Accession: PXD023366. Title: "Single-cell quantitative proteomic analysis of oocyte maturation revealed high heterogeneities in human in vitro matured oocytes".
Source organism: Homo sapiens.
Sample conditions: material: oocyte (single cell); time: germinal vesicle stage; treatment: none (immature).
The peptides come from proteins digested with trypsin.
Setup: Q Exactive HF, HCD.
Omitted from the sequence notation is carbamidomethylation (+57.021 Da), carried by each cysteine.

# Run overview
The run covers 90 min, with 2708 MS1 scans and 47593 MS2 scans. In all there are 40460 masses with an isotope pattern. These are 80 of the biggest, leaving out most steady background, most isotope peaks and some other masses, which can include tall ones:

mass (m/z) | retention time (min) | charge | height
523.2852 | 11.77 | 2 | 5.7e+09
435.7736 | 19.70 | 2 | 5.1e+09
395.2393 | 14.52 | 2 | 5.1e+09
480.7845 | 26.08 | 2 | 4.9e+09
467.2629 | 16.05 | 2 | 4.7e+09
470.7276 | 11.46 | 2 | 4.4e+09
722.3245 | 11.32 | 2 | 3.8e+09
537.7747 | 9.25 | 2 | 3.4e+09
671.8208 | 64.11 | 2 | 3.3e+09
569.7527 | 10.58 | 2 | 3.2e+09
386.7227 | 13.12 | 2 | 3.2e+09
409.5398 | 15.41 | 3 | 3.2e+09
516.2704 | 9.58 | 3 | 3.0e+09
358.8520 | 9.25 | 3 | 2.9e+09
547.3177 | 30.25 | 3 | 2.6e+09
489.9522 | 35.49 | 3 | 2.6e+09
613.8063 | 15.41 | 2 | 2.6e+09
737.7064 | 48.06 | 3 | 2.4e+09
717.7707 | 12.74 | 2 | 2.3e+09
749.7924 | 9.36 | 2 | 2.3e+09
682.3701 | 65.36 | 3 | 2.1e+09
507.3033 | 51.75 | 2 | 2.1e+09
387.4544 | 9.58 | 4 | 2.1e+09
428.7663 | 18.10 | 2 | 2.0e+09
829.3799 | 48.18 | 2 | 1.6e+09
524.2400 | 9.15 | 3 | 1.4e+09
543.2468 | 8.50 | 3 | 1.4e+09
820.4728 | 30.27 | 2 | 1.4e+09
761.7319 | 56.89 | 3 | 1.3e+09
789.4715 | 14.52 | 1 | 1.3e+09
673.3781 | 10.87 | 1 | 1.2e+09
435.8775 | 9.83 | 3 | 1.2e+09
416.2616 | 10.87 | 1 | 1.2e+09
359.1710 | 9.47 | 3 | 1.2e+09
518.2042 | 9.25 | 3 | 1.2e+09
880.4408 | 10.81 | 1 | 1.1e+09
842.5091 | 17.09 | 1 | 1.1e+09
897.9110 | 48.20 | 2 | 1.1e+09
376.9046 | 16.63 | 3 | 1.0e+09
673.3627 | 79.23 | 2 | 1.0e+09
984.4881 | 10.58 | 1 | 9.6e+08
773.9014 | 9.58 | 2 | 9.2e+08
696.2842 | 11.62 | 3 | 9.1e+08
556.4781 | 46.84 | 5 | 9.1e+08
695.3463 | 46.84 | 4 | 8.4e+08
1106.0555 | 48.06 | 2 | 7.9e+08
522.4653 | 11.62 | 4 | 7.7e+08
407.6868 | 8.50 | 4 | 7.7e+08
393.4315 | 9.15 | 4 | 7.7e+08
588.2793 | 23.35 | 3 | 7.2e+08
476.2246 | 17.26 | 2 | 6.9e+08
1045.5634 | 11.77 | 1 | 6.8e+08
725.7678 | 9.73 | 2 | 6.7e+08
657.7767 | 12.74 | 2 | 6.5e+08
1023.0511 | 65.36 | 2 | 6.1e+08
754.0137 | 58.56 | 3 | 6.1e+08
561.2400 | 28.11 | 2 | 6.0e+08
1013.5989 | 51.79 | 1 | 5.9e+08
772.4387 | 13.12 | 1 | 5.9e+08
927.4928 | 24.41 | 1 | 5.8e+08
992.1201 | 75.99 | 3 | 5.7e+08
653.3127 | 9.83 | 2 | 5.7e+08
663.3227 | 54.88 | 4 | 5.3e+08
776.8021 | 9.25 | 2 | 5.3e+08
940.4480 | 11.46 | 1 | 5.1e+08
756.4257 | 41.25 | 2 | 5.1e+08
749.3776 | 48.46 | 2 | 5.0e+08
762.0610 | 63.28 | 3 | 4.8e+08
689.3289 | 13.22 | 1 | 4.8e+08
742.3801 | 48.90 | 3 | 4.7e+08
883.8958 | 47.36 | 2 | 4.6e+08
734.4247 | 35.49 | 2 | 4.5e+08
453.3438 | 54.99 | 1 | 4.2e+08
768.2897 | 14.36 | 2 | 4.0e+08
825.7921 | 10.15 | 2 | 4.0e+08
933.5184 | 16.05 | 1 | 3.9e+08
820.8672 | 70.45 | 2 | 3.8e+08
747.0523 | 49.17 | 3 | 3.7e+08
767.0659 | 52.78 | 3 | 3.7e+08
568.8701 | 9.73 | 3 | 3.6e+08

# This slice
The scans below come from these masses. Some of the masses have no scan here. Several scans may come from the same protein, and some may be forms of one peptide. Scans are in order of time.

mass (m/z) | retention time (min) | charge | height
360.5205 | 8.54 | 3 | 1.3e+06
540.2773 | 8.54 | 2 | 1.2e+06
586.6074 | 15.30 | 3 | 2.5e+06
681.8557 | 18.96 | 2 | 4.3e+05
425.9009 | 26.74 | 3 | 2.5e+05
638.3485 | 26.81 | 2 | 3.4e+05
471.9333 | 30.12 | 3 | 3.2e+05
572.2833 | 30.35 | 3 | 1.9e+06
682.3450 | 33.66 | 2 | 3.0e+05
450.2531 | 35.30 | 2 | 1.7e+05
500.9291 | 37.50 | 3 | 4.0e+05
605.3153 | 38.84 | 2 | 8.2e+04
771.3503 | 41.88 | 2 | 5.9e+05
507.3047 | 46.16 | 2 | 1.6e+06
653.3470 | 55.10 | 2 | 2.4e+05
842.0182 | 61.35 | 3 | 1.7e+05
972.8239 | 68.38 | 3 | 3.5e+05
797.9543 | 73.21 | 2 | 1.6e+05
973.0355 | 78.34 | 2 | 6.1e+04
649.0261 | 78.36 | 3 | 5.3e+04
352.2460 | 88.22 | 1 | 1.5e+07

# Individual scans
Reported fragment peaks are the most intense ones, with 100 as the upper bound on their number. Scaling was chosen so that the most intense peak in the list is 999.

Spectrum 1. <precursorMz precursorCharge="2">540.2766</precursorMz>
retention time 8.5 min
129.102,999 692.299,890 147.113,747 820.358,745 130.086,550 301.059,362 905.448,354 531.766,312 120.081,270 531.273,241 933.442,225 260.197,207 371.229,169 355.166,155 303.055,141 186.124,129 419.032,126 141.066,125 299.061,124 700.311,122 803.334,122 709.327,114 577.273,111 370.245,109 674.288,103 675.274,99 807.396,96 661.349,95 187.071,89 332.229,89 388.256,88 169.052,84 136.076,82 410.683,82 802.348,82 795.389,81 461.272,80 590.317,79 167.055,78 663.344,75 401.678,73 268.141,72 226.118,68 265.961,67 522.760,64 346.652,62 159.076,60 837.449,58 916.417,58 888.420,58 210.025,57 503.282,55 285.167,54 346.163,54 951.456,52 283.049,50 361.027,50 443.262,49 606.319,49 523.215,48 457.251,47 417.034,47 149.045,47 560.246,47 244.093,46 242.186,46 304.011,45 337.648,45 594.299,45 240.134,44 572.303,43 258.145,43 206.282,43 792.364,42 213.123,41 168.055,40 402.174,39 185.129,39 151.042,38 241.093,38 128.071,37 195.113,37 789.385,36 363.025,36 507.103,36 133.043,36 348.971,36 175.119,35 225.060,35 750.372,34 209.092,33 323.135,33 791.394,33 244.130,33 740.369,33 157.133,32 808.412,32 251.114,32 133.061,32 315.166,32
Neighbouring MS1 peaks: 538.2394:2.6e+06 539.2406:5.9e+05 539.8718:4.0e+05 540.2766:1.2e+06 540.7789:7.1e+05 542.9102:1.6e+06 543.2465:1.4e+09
What it could be:
  QRYEDQLK	99%
Source protein: ATPase family AAA domain-containing protein 3A (ATAD3A, Q9NVI7) (or a close relative)
Fragment annotation: 147.113 (y1 +K), 260.197 (y2 +L), 388.256 (y3 +Q), 503.282 (y4 +D), 795.389 (y6 +YE), 285.167 (b2 +QR), 577.273 (b4 +YE), 692.299 (b5 +D), 346.652 (b5^2), 820.358 (b6 +Q), 410.683 (b6^2), 933.442 (b7 +L), 129.102 (y1-18), 130.086 (y1-17), 242.186 (y2-18), 370.245 (y3-18), 371.229 (y3-17), 268.141 (b2-17), 560.246 (b4-17), 674.288 (b5-18), 675.274 (b5-17), 337.648 (b5-18^2), 802.348 (b6-18), 803.334 (b6-17), 401.678 (b6-18^2), 402.174 (b6-17^2), 916.417 (b7-17), 792.364 (a6), 905.448 (a7), 531.273 (prec-18^2), 531.766 (prec-17^2), 244.093 (internal DQ), 136.076 (imm(Y))

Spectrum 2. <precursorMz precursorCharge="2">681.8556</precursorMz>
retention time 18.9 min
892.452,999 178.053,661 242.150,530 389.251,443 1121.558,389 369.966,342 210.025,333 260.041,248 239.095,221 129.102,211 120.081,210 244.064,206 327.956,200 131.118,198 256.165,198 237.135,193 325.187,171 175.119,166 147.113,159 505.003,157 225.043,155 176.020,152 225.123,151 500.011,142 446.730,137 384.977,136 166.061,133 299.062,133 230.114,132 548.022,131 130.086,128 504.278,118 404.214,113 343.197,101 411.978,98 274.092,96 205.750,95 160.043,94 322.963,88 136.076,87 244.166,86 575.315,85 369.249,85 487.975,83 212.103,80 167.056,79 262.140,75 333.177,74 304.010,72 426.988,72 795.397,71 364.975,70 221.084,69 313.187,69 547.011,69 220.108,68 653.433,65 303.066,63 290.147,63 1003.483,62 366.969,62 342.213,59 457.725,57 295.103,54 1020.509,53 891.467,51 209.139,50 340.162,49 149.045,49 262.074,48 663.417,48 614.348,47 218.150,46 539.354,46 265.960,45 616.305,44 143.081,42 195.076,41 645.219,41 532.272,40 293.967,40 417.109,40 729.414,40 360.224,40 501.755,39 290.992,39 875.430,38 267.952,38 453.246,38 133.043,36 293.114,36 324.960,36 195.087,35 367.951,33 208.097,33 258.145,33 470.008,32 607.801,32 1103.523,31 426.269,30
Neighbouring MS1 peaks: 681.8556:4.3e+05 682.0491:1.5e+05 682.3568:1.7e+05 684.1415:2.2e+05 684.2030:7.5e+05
What it could be:
  IQTQPGYAN(+0.98)TLR	99%
Source protein: Solute carrier family 25 member 3 (SLC25A3, Q00325)
Fragment annotation: 175.119 (y1 +R), 389.251 (y3 +TL), 504.278 (y4 +N(+0.98)), 575.315 (y5 +A), 795.397 (y7 +GY), 892.452 (y8 +P), 446.730 (y8^2), 1020.509 (y9 +Q), 1121.558 (y10 +T), 242.150 (b2 +IQ), 343.197 (b3 +T), 875.430 (y8-17), 1003.483 (y9-17), 501.755 (y9-18^2), 616.305 (y11-18^2), 225.123 (b2-17), 325.187 (b3-18), 453.246 (b4-18), 136.076 (imm(Y))

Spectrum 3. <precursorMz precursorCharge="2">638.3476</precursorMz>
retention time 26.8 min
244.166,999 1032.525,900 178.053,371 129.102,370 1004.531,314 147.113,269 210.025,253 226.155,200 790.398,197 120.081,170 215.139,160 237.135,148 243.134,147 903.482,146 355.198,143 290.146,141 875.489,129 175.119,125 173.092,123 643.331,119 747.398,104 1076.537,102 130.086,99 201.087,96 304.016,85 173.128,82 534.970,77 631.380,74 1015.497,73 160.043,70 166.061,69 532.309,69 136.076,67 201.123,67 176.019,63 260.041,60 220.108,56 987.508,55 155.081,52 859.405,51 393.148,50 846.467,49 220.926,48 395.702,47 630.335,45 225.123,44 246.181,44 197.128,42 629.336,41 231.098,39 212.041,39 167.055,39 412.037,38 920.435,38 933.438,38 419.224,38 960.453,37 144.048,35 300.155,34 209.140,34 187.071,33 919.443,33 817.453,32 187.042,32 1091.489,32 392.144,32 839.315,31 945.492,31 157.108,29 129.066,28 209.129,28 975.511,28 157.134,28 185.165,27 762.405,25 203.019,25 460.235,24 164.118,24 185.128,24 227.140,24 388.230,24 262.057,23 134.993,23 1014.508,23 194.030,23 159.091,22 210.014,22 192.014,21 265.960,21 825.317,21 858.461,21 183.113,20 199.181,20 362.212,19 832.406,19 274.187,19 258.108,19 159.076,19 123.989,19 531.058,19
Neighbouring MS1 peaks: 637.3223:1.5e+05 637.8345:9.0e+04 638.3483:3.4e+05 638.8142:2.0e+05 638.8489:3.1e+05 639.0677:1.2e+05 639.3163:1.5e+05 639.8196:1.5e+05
What it could be:
  RPNFQFLEPK	99%
Source protein: Protein ZAR1-like (ZAR1L, A6NP61)
Fragment annotation: 147.113 (y1 +K), 244.166 (y2 +P), 643.331 (b5), 790.398 (b6 +F), 395.702 (b6^2), 903.482 (b7 +L), 1032.525 (b8 +E), 129.102 (y1-18), 130.086 (y1-17), 226.155 (y2-18), 227.140 (y2-17), 355.198 (y3-18), 237.135 (b2-17), 1014.508 (b8-18), 1015.497 (b8-17), 762.405 (a6), 875.489 (a7), 1004.531 (a8), 629.336 (prec-18^2), 215.139 (internal LE-28), 225.123 (internal LE-18), 243.134 (internal LE), 120.081 (imm(F))
Probable second peptide in the scan: AEGDSWVLNGTK (2+, m/z 638.81): 201.087 (b2), 258.108 (b3), 419.224 (y4), 532.309 (y5), 631.380 (y6), 817.453 (y7), 1076.537 (y10)

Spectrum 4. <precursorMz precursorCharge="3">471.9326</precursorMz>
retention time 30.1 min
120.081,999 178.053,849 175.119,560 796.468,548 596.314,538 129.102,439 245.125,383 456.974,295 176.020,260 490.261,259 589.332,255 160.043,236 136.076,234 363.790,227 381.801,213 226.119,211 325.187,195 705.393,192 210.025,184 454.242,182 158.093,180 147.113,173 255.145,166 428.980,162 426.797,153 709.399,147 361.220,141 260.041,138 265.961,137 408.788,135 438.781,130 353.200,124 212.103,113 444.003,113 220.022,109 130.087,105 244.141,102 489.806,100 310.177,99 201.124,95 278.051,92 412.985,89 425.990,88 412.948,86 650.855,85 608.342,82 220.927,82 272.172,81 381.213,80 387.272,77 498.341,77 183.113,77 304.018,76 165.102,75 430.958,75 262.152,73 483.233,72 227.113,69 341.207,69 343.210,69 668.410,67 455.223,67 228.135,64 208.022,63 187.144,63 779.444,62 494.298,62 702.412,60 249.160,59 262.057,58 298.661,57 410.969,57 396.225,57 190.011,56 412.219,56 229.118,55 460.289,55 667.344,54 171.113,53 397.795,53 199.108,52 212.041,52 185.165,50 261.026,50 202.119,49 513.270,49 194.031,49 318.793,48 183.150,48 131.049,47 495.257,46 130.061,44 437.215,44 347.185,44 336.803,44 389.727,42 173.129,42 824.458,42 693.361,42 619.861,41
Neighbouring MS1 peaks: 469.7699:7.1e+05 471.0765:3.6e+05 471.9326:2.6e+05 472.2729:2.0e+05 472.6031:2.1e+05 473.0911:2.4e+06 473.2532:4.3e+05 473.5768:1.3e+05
What it could be:
  LNRPDLPNLAYK	99%
Source protein: Palmitoyl-protein thioesterase ABHD10, mitochondrial (ABHD10, Q9NUJ1)
Fragment annotation: 147.113 (y1 +K), 310.177 (y2 +Y), 381.213 (y3 +A), 494.298 (y4 +L), 608.342 (y5 +N), 705.393 (y6 +P), 353.200 (y6^2), 396.225 (y10^3), 650.855 (y11^2 +N), 228.135 (b2 +LN), 596.314 (b5 +RPD), 298.661 (b5^2), 709.399 (b6 +L), 129.102 (y1-18), 130.087 (y1-17), 136.076 (imm(Y))

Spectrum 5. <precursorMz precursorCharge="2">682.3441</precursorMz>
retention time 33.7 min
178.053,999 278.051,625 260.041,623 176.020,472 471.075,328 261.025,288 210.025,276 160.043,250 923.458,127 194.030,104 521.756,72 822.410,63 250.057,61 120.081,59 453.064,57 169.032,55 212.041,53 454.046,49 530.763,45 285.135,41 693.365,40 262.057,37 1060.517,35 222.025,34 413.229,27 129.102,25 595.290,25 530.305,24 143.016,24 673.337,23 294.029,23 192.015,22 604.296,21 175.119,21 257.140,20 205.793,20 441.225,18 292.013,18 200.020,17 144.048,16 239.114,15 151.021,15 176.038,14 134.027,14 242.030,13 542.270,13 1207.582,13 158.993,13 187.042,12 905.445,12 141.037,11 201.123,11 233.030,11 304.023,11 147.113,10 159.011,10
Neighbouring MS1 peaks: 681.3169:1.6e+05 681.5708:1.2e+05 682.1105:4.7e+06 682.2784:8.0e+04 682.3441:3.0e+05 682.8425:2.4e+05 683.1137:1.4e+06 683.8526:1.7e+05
What it could be:
  GVFHTEYGALNR	90%
Source protein: Protein NipSnap homolog 3A (NIPSNAP3A, Q9UFN0)
Fragment annotation: 175.119 (y1 +R), 530.305 (y5), 693.365 (y6 +Y), 822.410 (y7 +E), 923.458 (y8 +T), 1060.517 (y9 +H), 530.763 (y9^2), 1207.582 (y10 +F), 604.296 (y10^2), 441.225 (b4), 542.270 (b5 +T), 595.290 (b11^2), 905.445 (y8-18), 521.756 (y9-18^2), 129.102 (a2), 413.229 (a4), 673.337 (prec-18^2), 120.081 (imm(F))

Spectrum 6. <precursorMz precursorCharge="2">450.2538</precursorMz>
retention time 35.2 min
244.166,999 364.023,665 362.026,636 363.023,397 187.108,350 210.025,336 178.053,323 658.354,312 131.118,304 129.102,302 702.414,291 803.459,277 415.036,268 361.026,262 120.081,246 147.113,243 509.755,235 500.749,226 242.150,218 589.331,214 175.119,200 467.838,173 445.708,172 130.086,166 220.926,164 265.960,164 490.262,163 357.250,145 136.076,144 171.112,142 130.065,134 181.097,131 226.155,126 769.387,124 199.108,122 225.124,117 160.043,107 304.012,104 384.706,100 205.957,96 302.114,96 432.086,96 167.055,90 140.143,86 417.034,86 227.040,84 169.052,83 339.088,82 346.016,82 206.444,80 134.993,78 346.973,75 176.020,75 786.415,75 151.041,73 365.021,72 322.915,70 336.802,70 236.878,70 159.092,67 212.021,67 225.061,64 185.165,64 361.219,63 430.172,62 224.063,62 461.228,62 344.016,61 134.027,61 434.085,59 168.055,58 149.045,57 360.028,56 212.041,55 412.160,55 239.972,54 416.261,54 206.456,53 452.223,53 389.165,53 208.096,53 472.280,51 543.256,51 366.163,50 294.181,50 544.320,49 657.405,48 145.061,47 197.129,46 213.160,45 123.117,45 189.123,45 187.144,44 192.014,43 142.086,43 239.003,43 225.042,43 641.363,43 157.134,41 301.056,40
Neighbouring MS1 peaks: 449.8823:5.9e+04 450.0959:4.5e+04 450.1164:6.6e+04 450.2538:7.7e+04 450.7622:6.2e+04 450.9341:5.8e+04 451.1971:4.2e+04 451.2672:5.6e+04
What it could be:
  LQWDIPK	99%
Source protein: Carnitine O-palmitoyltransferase 1, muscle isoform (CPT1B, Q92523)
Fragment annotation: 147.113 (y1 +K), 244.166 (y2 +P), 357.250 (y3 +I), 472.280 (y4 +D), 658.354 (y5 +W), 786.415 (y6 +Q), 242.150 (b2 +LQ), 543.256 (b4 +WD), 129.102 (y1-18), 130.086 (y1-17), 226.155 (y2-18), 769.387 (y6-17), 384.706 (y6-18^2), 225.124 (b2-17), 159.092 (imm(W))

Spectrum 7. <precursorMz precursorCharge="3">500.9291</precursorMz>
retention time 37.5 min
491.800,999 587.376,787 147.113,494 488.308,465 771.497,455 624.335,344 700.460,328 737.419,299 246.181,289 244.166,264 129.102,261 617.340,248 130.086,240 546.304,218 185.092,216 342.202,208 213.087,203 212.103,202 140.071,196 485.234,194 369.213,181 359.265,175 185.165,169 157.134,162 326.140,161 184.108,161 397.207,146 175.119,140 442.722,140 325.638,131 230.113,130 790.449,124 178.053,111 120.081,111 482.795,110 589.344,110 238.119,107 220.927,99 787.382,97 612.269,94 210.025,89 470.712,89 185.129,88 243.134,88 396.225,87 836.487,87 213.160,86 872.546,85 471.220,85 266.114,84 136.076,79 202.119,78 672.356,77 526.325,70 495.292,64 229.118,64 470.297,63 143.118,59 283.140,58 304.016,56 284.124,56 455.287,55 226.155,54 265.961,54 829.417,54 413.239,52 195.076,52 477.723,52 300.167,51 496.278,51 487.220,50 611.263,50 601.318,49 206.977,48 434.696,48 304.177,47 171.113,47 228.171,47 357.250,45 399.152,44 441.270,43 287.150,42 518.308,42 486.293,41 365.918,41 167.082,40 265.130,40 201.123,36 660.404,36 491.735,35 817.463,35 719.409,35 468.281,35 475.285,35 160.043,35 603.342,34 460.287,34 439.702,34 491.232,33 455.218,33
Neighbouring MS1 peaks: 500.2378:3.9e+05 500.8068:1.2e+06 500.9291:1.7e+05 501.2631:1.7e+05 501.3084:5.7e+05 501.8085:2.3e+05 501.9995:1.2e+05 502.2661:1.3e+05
What it could be:
  FRLEAPDADELPK	99%
Source protein: Aconitate hydratase, mitochondrial (ACO2, Q99798)
Fragment annotation: 147.113 (y1 +K), 244.166 (y2 +P), 357.250 (y3 +L), 486.293 (y4 +E), 601.318 (y5 +D), 672.356 (y6 +A), 787.382 (y7 +D), 442.722 (y8^2 +P), 304.177 (b2 +FR), 546.304 (b4 +LE), 617.340 (b5 +A), 829.417 (b7 +PD), 129.102 (y1-18), 130.086 (y1-17), 226.155 (y2-18), 468.281 (y4-18), 287.150 (b2-17), 300.167 (b5-18^2), 518.308 (a4), 589.344 (a5), 120.081 (imm(F))

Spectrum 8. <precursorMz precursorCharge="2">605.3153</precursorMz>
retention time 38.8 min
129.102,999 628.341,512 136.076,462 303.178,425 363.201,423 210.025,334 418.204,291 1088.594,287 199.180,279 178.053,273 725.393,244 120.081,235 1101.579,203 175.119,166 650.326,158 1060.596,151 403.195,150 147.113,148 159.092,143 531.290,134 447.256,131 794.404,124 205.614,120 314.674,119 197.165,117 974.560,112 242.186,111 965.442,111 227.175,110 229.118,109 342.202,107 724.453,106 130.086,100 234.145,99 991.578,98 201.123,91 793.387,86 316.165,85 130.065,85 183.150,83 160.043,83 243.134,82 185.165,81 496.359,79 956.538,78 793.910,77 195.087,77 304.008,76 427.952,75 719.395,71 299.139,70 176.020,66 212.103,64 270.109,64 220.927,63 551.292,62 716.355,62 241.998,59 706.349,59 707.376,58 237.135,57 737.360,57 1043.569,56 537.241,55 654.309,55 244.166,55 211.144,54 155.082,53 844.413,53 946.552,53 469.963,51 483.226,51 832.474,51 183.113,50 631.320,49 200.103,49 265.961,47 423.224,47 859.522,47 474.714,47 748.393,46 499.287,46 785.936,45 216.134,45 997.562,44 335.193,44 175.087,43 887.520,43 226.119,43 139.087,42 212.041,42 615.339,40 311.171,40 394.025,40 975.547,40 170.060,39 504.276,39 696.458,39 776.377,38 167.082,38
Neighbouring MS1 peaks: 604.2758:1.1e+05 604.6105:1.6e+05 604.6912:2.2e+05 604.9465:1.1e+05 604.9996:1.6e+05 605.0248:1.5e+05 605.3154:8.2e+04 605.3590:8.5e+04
What it could be:
  GHLDNISNNLL	45%
  another sequence or form	55%
Source protein: Aconitate hydratase, mitochondrial (ACO2, Q99798), if the peptide is right
Fragment annotation: 195.087 (b2 +GH), 537.241 (b5 +LDN), 650.326 (b6 +I), 737.360 (b7 +S), 965.442 (b9 +NN), 483.226 (b9^2), 227.175 (y2-18), 342.202 (y3-17), 474.714 (b9-17^2)

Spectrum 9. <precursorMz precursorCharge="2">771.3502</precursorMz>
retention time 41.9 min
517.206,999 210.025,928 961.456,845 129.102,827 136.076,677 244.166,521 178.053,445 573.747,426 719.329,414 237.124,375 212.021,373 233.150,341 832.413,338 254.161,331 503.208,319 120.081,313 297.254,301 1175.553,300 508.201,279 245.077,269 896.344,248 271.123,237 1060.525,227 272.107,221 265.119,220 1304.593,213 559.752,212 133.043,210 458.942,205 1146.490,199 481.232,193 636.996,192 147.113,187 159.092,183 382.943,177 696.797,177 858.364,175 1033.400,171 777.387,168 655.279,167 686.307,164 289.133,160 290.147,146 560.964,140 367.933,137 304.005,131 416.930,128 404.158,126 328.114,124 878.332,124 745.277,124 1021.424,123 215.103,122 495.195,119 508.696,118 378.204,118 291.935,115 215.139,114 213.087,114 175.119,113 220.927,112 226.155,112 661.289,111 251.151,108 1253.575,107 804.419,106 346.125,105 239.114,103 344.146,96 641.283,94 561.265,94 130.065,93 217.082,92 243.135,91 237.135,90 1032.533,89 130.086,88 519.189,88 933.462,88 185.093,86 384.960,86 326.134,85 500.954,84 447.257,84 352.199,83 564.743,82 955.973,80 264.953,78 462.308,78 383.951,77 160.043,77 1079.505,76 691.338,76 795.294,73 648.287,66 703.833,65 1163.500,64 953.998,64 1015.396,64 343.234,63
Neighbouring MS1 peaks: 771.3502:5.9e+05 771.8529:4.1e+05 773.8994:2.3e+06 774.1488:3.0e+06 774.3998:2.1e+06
What it could be:
  CKDDEFTHLYTL	99%
Source protein: Calreticulin (CALR, P27797)
Fragment annotation: 233.150 (y2 +TL), 1253.575 (y10), 691.338 (y11^2 +K), 289.133 (b2 +CK), 404.158 (b3 +D), 519.189 (b4 +D), 795.294 (b6 +EF), 896.344 (b7 +T), 1033.400 (b8 +H), 517.206 (b8^2), 1146.490 (b9 +L), 573.747 (b9^2), 655.279 (b10^2 +Y), 215.139 (y2-18), 378.204 (y3-18), 271.123 (b2-18), 272.107 (b2-17), 878.332 (b7-18), 1015.396 (b8-18), 508.201 (b8-18^2), 508.696 (b8-17^2), 564.743 (b9-18^2), 696.797 (b11-18^2), 133.043 (a1), 352.199 (internal THL), 120.081 (imm(F)), 136.076 (imm(Y))

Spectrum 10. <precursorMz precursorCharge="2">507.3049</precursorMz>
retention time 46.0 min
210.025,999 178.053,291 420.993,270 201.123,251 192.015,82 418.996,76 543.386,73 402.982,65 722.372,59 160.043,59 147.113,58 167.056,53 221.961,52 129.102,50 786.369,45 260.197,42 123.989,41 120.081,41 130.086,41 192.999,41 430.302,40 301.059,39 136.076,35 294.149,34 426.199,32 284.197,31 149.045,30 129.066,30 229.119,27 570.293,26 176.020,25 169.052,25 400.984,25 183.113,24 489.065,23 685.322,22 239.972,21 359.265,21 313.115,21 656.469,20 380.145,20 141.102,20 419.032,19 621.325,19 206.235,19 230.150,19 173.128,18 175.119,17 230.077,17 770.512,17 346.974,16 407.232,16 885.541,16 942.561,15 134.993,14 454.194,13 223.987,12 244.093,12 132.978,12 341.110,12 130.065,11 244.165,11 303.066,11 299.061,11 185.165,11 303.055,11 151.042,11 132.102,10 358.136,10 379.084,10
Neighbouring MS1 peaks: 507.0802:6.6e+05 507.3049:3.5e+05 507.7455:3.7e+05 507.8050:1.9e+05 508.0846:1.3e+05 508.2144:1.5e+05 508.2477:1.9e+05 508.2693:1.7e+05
What it could be:
  AGDNILAVLK	90%
Source protein: Endoplasmic reticulum metallopeptidase 1 (ERMP1, Q7Z2K6)
Fragment annotation: 147.113 (y1 +K), 260.197 (y2 +L), 359.265 (y3 +V), 430.302 (y4 +A), 543.386 (y5 +L), 656.469 (y6 +I), 770.512 (y7 +N), 885.541 (y8 +D), 942.561 (y9 +G), 129.066 (b2 +AG), 244.093 (b3 +D), 358.136 (b4 +N), 129.102 (y1-18), 130.086 (y1-17), 341.110 (b4-17), 454.194 (b5-17)

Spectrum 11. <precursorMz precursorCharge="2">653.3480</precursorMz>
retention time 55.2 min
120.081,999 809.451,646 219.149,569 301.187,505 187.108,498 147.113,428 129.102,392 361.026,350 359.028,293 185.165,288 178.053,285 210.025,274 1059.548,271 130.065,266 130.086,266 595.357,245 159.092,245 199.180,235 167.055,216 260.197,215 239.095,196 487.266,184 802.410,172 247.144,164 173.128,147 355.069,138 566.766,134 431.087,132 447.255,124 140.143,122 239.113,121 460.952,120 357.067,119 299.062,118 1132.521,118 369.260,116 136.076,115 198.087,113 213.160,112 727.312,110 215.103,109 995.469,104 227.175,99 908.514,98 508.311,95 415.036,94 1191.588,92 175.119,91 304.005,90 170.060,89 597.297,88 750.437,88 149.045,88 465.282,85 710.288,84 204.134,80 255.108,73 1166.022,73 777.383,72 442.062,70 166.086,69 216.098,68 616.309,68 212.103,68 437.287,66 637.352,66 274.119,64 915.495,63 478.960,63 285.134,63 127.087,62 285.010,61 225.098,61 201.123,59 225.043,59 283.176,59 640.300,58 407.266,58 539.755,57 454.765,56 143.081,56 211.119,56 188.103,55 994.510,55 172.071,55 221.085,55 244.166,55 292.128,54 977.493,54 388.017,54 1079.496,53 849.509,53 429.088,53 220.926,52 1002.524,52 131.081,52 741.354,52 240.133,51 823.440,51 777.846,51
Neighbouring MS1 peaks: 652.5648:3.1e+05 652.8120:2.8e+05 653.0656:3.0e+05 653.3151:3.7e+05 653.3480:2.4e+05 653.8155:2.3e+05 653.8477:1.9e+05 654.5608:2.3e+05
What it could be:
  VFGSLSVEWPGK	99%
Source protein: Cytoplasmic polyadenylation element-binding protein 1 (CPEB1, Q9BZB8)
Fragment annotation: 147.113 (y1 +K), 204.134 (y2 +G), 301.187 (y3 +P), 487.266 (y4 +W), 616.309 (y5 +E), 802.410 (y7 +SV), 915.495 (y8 +L), 1002.524 (y9 +S), 1059.548 (y10 +G), 247.144 (b2 +VF), 129.102 (y1-18), 130.086 (y1-17), 187.108 (y2-17), 283.176 (y3-18), 219.149 (a2), 274.119 (internal FGS-18), 292.128 (internal FGS), 120.081 (imm(F)), 159.092 (imm(W))

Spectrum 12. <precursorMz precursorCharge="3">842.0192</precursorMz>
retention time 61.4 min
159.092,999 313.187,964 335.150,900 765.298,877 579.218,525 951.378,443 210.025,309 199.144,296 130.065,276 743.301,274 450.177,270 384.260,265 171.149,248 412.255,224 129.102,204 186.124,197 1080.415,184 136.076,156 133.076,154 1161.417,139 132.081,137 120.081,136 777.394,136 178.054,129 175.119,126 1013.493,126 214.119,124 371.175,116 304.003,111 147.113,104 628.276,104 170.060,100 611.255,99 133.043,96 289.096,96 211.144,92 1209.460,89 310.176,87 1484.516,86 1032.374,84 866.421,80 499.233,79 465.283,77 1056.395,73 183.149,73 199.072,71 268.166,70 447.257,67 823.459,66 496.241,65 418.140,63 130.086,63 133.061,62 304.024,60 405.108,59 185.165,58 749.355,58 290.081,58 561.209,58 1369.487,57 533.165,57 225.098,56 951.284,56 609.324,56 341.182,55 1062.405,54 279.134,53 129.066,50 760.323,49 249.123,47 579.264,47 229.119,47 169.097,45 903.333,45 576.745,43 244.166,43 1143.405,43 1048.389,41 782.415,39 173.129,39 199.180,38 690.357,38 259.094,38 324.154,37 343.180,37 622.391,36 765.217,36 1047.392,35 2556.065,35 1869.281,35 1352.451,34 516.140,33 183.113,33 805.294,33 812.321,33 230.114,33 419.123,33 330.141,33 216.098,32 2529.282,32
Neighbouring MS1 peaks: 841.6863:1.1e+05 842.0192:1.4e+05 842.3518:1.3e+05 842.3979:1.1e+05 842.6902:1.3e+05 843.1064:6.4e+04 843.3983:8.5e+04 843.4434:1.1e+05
What it could be:
  VVNVPLCQEDCEEWWEDCR selected as M+1	99%
Source protein: Sperm-egg fusion protein Juno (IZUMO1R, A6ND01)
Fragment annotation: 175.119 (y1 +R), 335.150 (y2 +C), 450.177 (y3 +D), 579.218 (y4 +E), 765.298 (y5 +W), 951.378 (y6 +W), 1080.415 (y7 +E), 1209.460 (y8 +E), 1369.487 (y9 +C), 1484.516 (y10 +D), 1056.395 (y15^2), 199.144 (b2 +VV), 313.187 (b3 +N), 412.255 (b4 +V), 622.391 (b6 +PL), 782.415 (b7 +C), 561.209 (y4-18), 1062.405 (y7-18), 1352.451 (y9-17), 1047.392 (y15-18^2), 171.149 (a2), 384.260 (a4), 183.149 (internal PL-28), 186.124 (internal VN-28), 211.144 (internal PL), 214.119 (internal VN), 259.094 (internal EE), 289.096 (internal CQ), 290.081 (internal CE), 371.175 (internal PLC), 405.108 (internal EDC), 418.140 (internal CQE), 419.123 (internal CEE), 499.233 (internal PLCQ), 533.165 (internal CQED), 628.276 (internal PLCQE), 743.301 (internal PLCQED), 133.043 (imm(C(cam))), 159.092 (imm(W))

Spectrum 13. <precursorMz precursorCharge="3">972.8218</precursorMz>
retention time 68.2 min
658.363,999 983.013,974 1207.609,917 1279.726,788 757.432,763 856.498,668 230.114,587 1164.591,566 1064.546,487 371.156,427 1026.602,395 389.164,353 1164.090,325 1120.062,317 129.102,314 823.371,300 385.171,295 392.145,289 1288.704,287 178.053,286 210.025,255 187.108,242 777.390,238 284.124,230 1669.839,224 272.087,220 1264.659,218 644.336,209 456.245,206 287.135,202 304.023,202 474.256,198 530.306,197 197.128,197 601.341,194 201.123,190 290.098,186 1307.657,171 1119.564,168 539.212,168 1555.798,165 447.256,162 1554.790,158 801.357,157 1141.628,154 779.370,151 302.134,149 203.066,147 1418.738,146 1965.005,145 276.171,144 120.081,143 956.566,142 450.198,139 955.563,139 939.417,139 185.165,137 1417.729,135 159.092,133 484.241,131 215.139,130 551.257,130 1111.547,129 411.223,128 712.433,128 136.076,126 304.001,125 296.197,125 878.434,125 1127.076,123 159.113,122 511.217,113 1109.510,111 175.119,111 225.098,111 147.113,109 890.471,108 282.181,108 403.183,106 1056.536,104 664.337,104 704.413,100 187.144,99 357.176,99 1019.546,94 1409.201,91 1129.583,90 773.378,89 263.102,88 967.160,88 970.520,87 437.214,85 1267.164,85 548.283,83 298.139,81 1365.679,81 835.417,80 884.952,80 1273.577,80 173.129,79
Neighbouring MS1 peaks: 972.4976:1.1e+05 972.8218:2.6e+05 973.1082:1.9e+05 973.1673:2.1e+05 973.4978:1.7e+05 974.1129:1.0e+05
What it could be:
  VSDSISAQYPVVDHEFDAVVVGAGGAGLR selected as M+1	90%
Source protein: Succinate dehydrogenase [ubiquinone] flavoprotein subunit, mitochondrial (SDHA, P31040)
Fragment annotation: 175.119 (y1 +R), 530.306 (y6), 601.341 (y7 +A), 658.363 (y8 +G), 757.432 (y9 +V), 856.498 (y10 +V), 955.563 (y11 +V), 1026.602 (y12 +A), 1141.628 (y13 +D), 1288.704 (y14 +F), 1417.729 (y15 +E), 1554.790 (y16 +H), 1669.839 (y17 +D), 835.417 (y17^2), 884.952 (y18^2 +V), 1965.005 (y20 +PV), 983.013 (y20^2), 1064.546 (y21^2 +Y), 1164.090 (y23^2 +AQ), 1207.609 (y24^2 +S), 1307.657 (y26^2 +SI), 187.108 (b2 +VS), 302.134 (b3 +D), 389.164 (b4 +S), 1119.564 (y22-18^2), 1120.062 (y22-17^2), 284.124 (b3-18), 371.156 (b4-18), 484.241 (b5-18), 159.113 (a2), 173.129 (internal SI-28), 197.128 (internal PV), 201.123 (internal SI), 203.066 (internal SD), 263.102 (internal FD), 272.087 (internal SDS-18), 287.135 (internal SAQ), 290.098 (internal SDS), 296.197 (internal PVV), 392.145 (internal EFD), 403.183 (internal SDSI), 411.223 (internal PVVD), 450.198 (internal SAQY), 548.283 (internal PVVDH), 120.081 (imm(F)), 136.076 (imm(Y)), 956.566 (y11+i), 1164.591 (y23^2+i), 1418.738 (y15+i), 1555.798 (y16+i)

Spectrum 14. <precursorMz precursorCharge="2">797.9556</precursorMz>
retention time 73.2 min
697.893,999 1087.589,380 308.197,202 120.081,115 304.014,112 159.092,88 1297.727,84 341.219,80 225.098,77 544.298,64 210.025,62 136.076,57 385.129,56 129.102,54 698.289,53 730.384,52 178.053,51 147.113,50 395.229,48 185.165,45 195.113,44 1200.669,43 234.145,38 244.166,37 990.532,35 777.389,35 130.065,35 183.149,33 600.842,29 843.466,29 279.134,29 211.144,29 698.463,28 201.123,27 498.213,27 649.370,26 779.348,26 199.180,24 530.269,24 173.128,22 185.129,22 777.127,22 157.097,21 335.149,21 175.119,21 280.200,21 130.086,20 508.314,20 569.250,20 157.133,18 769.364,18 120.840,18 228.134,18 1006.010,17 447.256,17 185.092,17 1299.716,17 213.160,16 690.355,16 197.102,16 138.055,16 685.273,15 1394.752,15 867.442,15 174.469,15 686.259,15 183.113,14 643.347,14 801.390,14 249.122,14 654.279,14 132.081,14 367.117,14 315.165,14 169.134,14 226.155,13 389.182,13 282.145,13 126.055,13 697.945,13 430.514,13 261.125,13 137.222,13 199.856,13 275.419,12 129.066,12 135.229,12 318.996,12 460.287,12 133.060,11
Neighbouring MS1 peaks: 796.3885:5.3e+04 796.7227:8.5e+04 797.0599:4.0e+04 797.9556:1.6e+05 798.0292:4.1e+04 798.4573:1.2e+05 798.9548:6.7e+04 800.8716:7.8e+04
What it could be:
  ISPPLPFLSLSGGGPR	99%
Source protein: Cytoplasmic polyadenylation element-binding protein 1 (CPEB1, Q9BZB8)
Fragment annotation: 175.119 (y1 +R), 530.269 (y6), 643.347 (y7 +L), 730.384 (y8 +S), 843.466 (y9 +L), 990.532 (y10 +F), 1087.589 (y11 +P), 544.298 (y11^2), 1200.669 (y12 +L), 600.842 (y12^2), 1297.727 (y13 +P), 649.370 (y13^2), 697.893 (y14^2 +P), 201.123 (b2 +IS), 395.229 (b4 +PP), 508.314 (b5 +L), 183.113 (b2-18), 173.128 (a2), 157.097 (internal SP-28), 183.149 (internal PL-28), 185.092 (internal SP), 195.113 (internal PP), 211.144 (internal PL), 282.145 (internal SPP), 308.197 (internal PPL), 315.165 (internal LSGG), 120.081 (imm(F))

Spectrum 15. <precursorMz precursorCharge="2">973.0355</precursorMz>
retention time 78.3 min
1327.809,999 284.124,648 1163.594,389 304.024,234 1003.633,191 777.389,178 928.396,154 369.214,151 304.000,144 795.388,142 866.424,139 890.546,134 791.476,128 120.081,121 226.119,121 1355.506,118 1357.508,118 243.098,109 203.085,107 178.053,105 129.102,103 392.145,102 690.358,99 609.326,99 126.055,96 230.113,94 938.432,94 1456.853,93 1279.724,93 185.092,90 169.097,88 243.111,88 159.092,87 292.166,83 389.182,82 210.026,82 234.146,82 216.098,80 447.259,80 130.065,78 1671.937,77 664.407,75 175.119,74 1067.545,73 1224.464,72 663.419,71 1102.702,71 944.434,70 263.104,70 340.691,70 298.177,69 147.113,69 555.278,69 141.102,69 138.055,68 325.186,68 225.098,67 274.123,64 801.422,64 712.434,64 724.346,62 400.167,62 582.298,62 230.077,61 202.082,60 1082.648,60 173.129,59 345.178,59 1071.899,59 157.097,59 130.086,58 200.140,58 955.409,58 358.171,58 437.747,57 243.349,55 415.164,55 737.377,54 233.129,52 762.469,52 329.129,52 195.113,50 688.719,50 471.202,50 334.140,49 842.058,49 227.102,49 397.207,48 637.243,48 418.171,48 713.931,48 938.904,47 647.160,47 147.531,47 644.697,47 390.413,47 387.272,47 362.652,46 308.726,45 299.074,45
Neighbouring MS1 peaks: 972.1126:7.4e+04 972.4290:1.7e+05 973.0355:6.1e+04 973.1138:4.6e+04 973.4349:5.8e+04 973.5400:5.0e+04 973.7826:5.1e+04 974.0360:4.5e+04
What it could be:
  MAASGAEPQVLVQYLVLR	99%
Source protein: Putative peptidyl-tRNA hydrolase PTRHD1 (PTRHD1, Q6GMV3)
Fragment annotation: 175.119 (y1 +R), 387.272 (y3 +VL), 663.419 (y5 +YL), 791.476 (y6 +Q), 890.546 (y7 +V), 1003.633 (y8 +L), 1102.702 (y9 +V), 1327.809 (y11 +PQ), 664.407 (y11^2), 1456.853 (y12 +E), 1671.937 (y15 +SGA), 203.085 (b2 +MA), 274.123 (b3 +A), 418.171 (b5 +SG), 400.167 (b5-18), 471.202 (b6-18), 216.098 (internal ASG), 230.113 (internal AAS), 325.186 (internal PQV)

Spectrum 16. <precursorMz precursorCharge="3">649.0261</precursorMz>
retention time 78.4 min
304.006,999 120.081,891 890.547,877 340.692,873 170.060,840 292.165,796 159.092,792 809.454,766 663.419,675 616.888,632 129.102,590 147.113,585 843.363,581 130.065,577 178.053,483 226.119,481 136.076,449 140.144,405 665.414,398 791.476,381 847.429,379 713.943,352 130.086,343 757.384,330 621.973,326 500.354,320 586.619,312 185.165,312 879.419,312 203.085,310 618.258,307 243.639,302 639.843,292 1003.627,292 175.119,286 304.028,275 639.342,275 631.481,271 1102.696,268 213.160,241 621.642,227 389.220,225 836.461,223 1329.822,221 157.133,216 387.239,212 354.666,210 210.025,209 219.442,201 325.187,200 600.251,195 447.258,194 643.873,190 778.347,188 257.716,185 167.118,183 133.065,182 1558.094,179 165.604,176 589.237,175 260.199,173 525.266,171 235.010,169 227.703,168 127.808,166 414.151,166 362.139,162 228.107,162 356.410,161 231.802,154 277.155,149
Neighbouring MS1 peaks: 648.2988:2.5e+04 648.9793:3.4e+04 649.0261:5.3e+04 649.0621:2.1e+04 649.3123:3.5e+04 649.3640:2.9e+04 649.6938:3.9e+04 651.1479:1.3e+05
Same neutral mass as scan 15, at another charge and at about the same time. Recurring here: scan 15's b2, y1, y5, y6, y7, y8 and y9.
What it could be:
  MAASGAEPQVLVQYLVLR	99%
Source protein: Putative peptidyl-tRNA hydrolase PTRHD1 (PTRHD1, Q6GMV3)
Fragment annotation: 175.119 (y1 +R), 500.354 (y4 +LVL), 663.419 (y5 +Y), 791.476 (y6 +Q), 890.547 (y7 +V), 1003.627 (y8 +L), 1102.696 (y9 +V), 203.085 (b2 +MA), 618.258 (b7), 843.363 (b9 +PQ), 600.251 (b7-18), 325.187 (internal PQV), 136.076 (imm(Y))

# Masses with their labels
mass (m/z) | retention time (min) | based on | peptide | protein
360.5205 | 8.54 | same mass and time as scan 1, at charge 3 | QRYEDQLK | ATAD3A (or a close relative)
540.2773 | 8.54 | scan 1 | QRYEDQLK | ATAD3A (or a close relative)
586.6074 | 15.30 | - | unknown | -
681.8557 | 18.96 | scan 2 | IQTQPGYAN(+0.98)TLR | SLC25A3
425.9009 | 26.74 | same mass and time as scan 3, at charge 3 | RPNFQFLEPK | ZAR1L
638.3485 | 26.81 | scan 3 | RPNFQFLEPK | ZAR1L
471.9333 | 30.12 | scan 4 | LNRPDLPNLAYK | ABHD10
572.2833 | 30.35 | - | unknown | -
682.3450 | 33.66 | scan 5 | GVFHTEYGALNR | NIPSNAP3A
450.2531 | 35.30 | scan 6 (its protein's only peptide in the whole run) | LQWDIPK | CPT1B (rests on one peptide)
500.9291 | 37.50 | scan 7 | FRLEAPDADELPK | ACO2
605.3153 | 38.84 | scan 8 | GHLDNISNNLL (only a guess) | ACO2, if the peptide is right
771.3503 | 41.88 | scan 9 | CKDDEFTHLYTL | CALR
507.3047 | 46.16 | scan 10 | AGDNILAVLK | ERMP1
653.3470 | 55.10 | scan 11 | VFGSLSVEWPGK | CPEB1
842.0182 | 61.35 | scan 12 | VVNVPLCQEDCEEWWEDCR selected as M+1 | IZUMO1R
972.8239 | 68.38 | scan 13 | VSDSISAQYPVVDHEFDAVVVGAGGAGLR selected as M+1 | SDHA
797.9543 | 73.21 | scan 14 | ISPPLPFLSLSGGGPR | CPEB1
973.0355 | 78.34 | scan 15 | MAASGAEPQVLVQYLVLR | PTRHD1
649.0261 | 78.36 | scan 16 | MAASGAEPQVLVQYLVLR | PTRHD1
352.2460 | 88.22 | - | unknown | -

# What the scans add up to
- Scans 11 and 14: 2 peptides of Cytoplasmic polyadenylation element-binding protein 1 (CPEB1, Q9BZB8). These scans cover residues 207-222 and 333-344 of its 566 residues.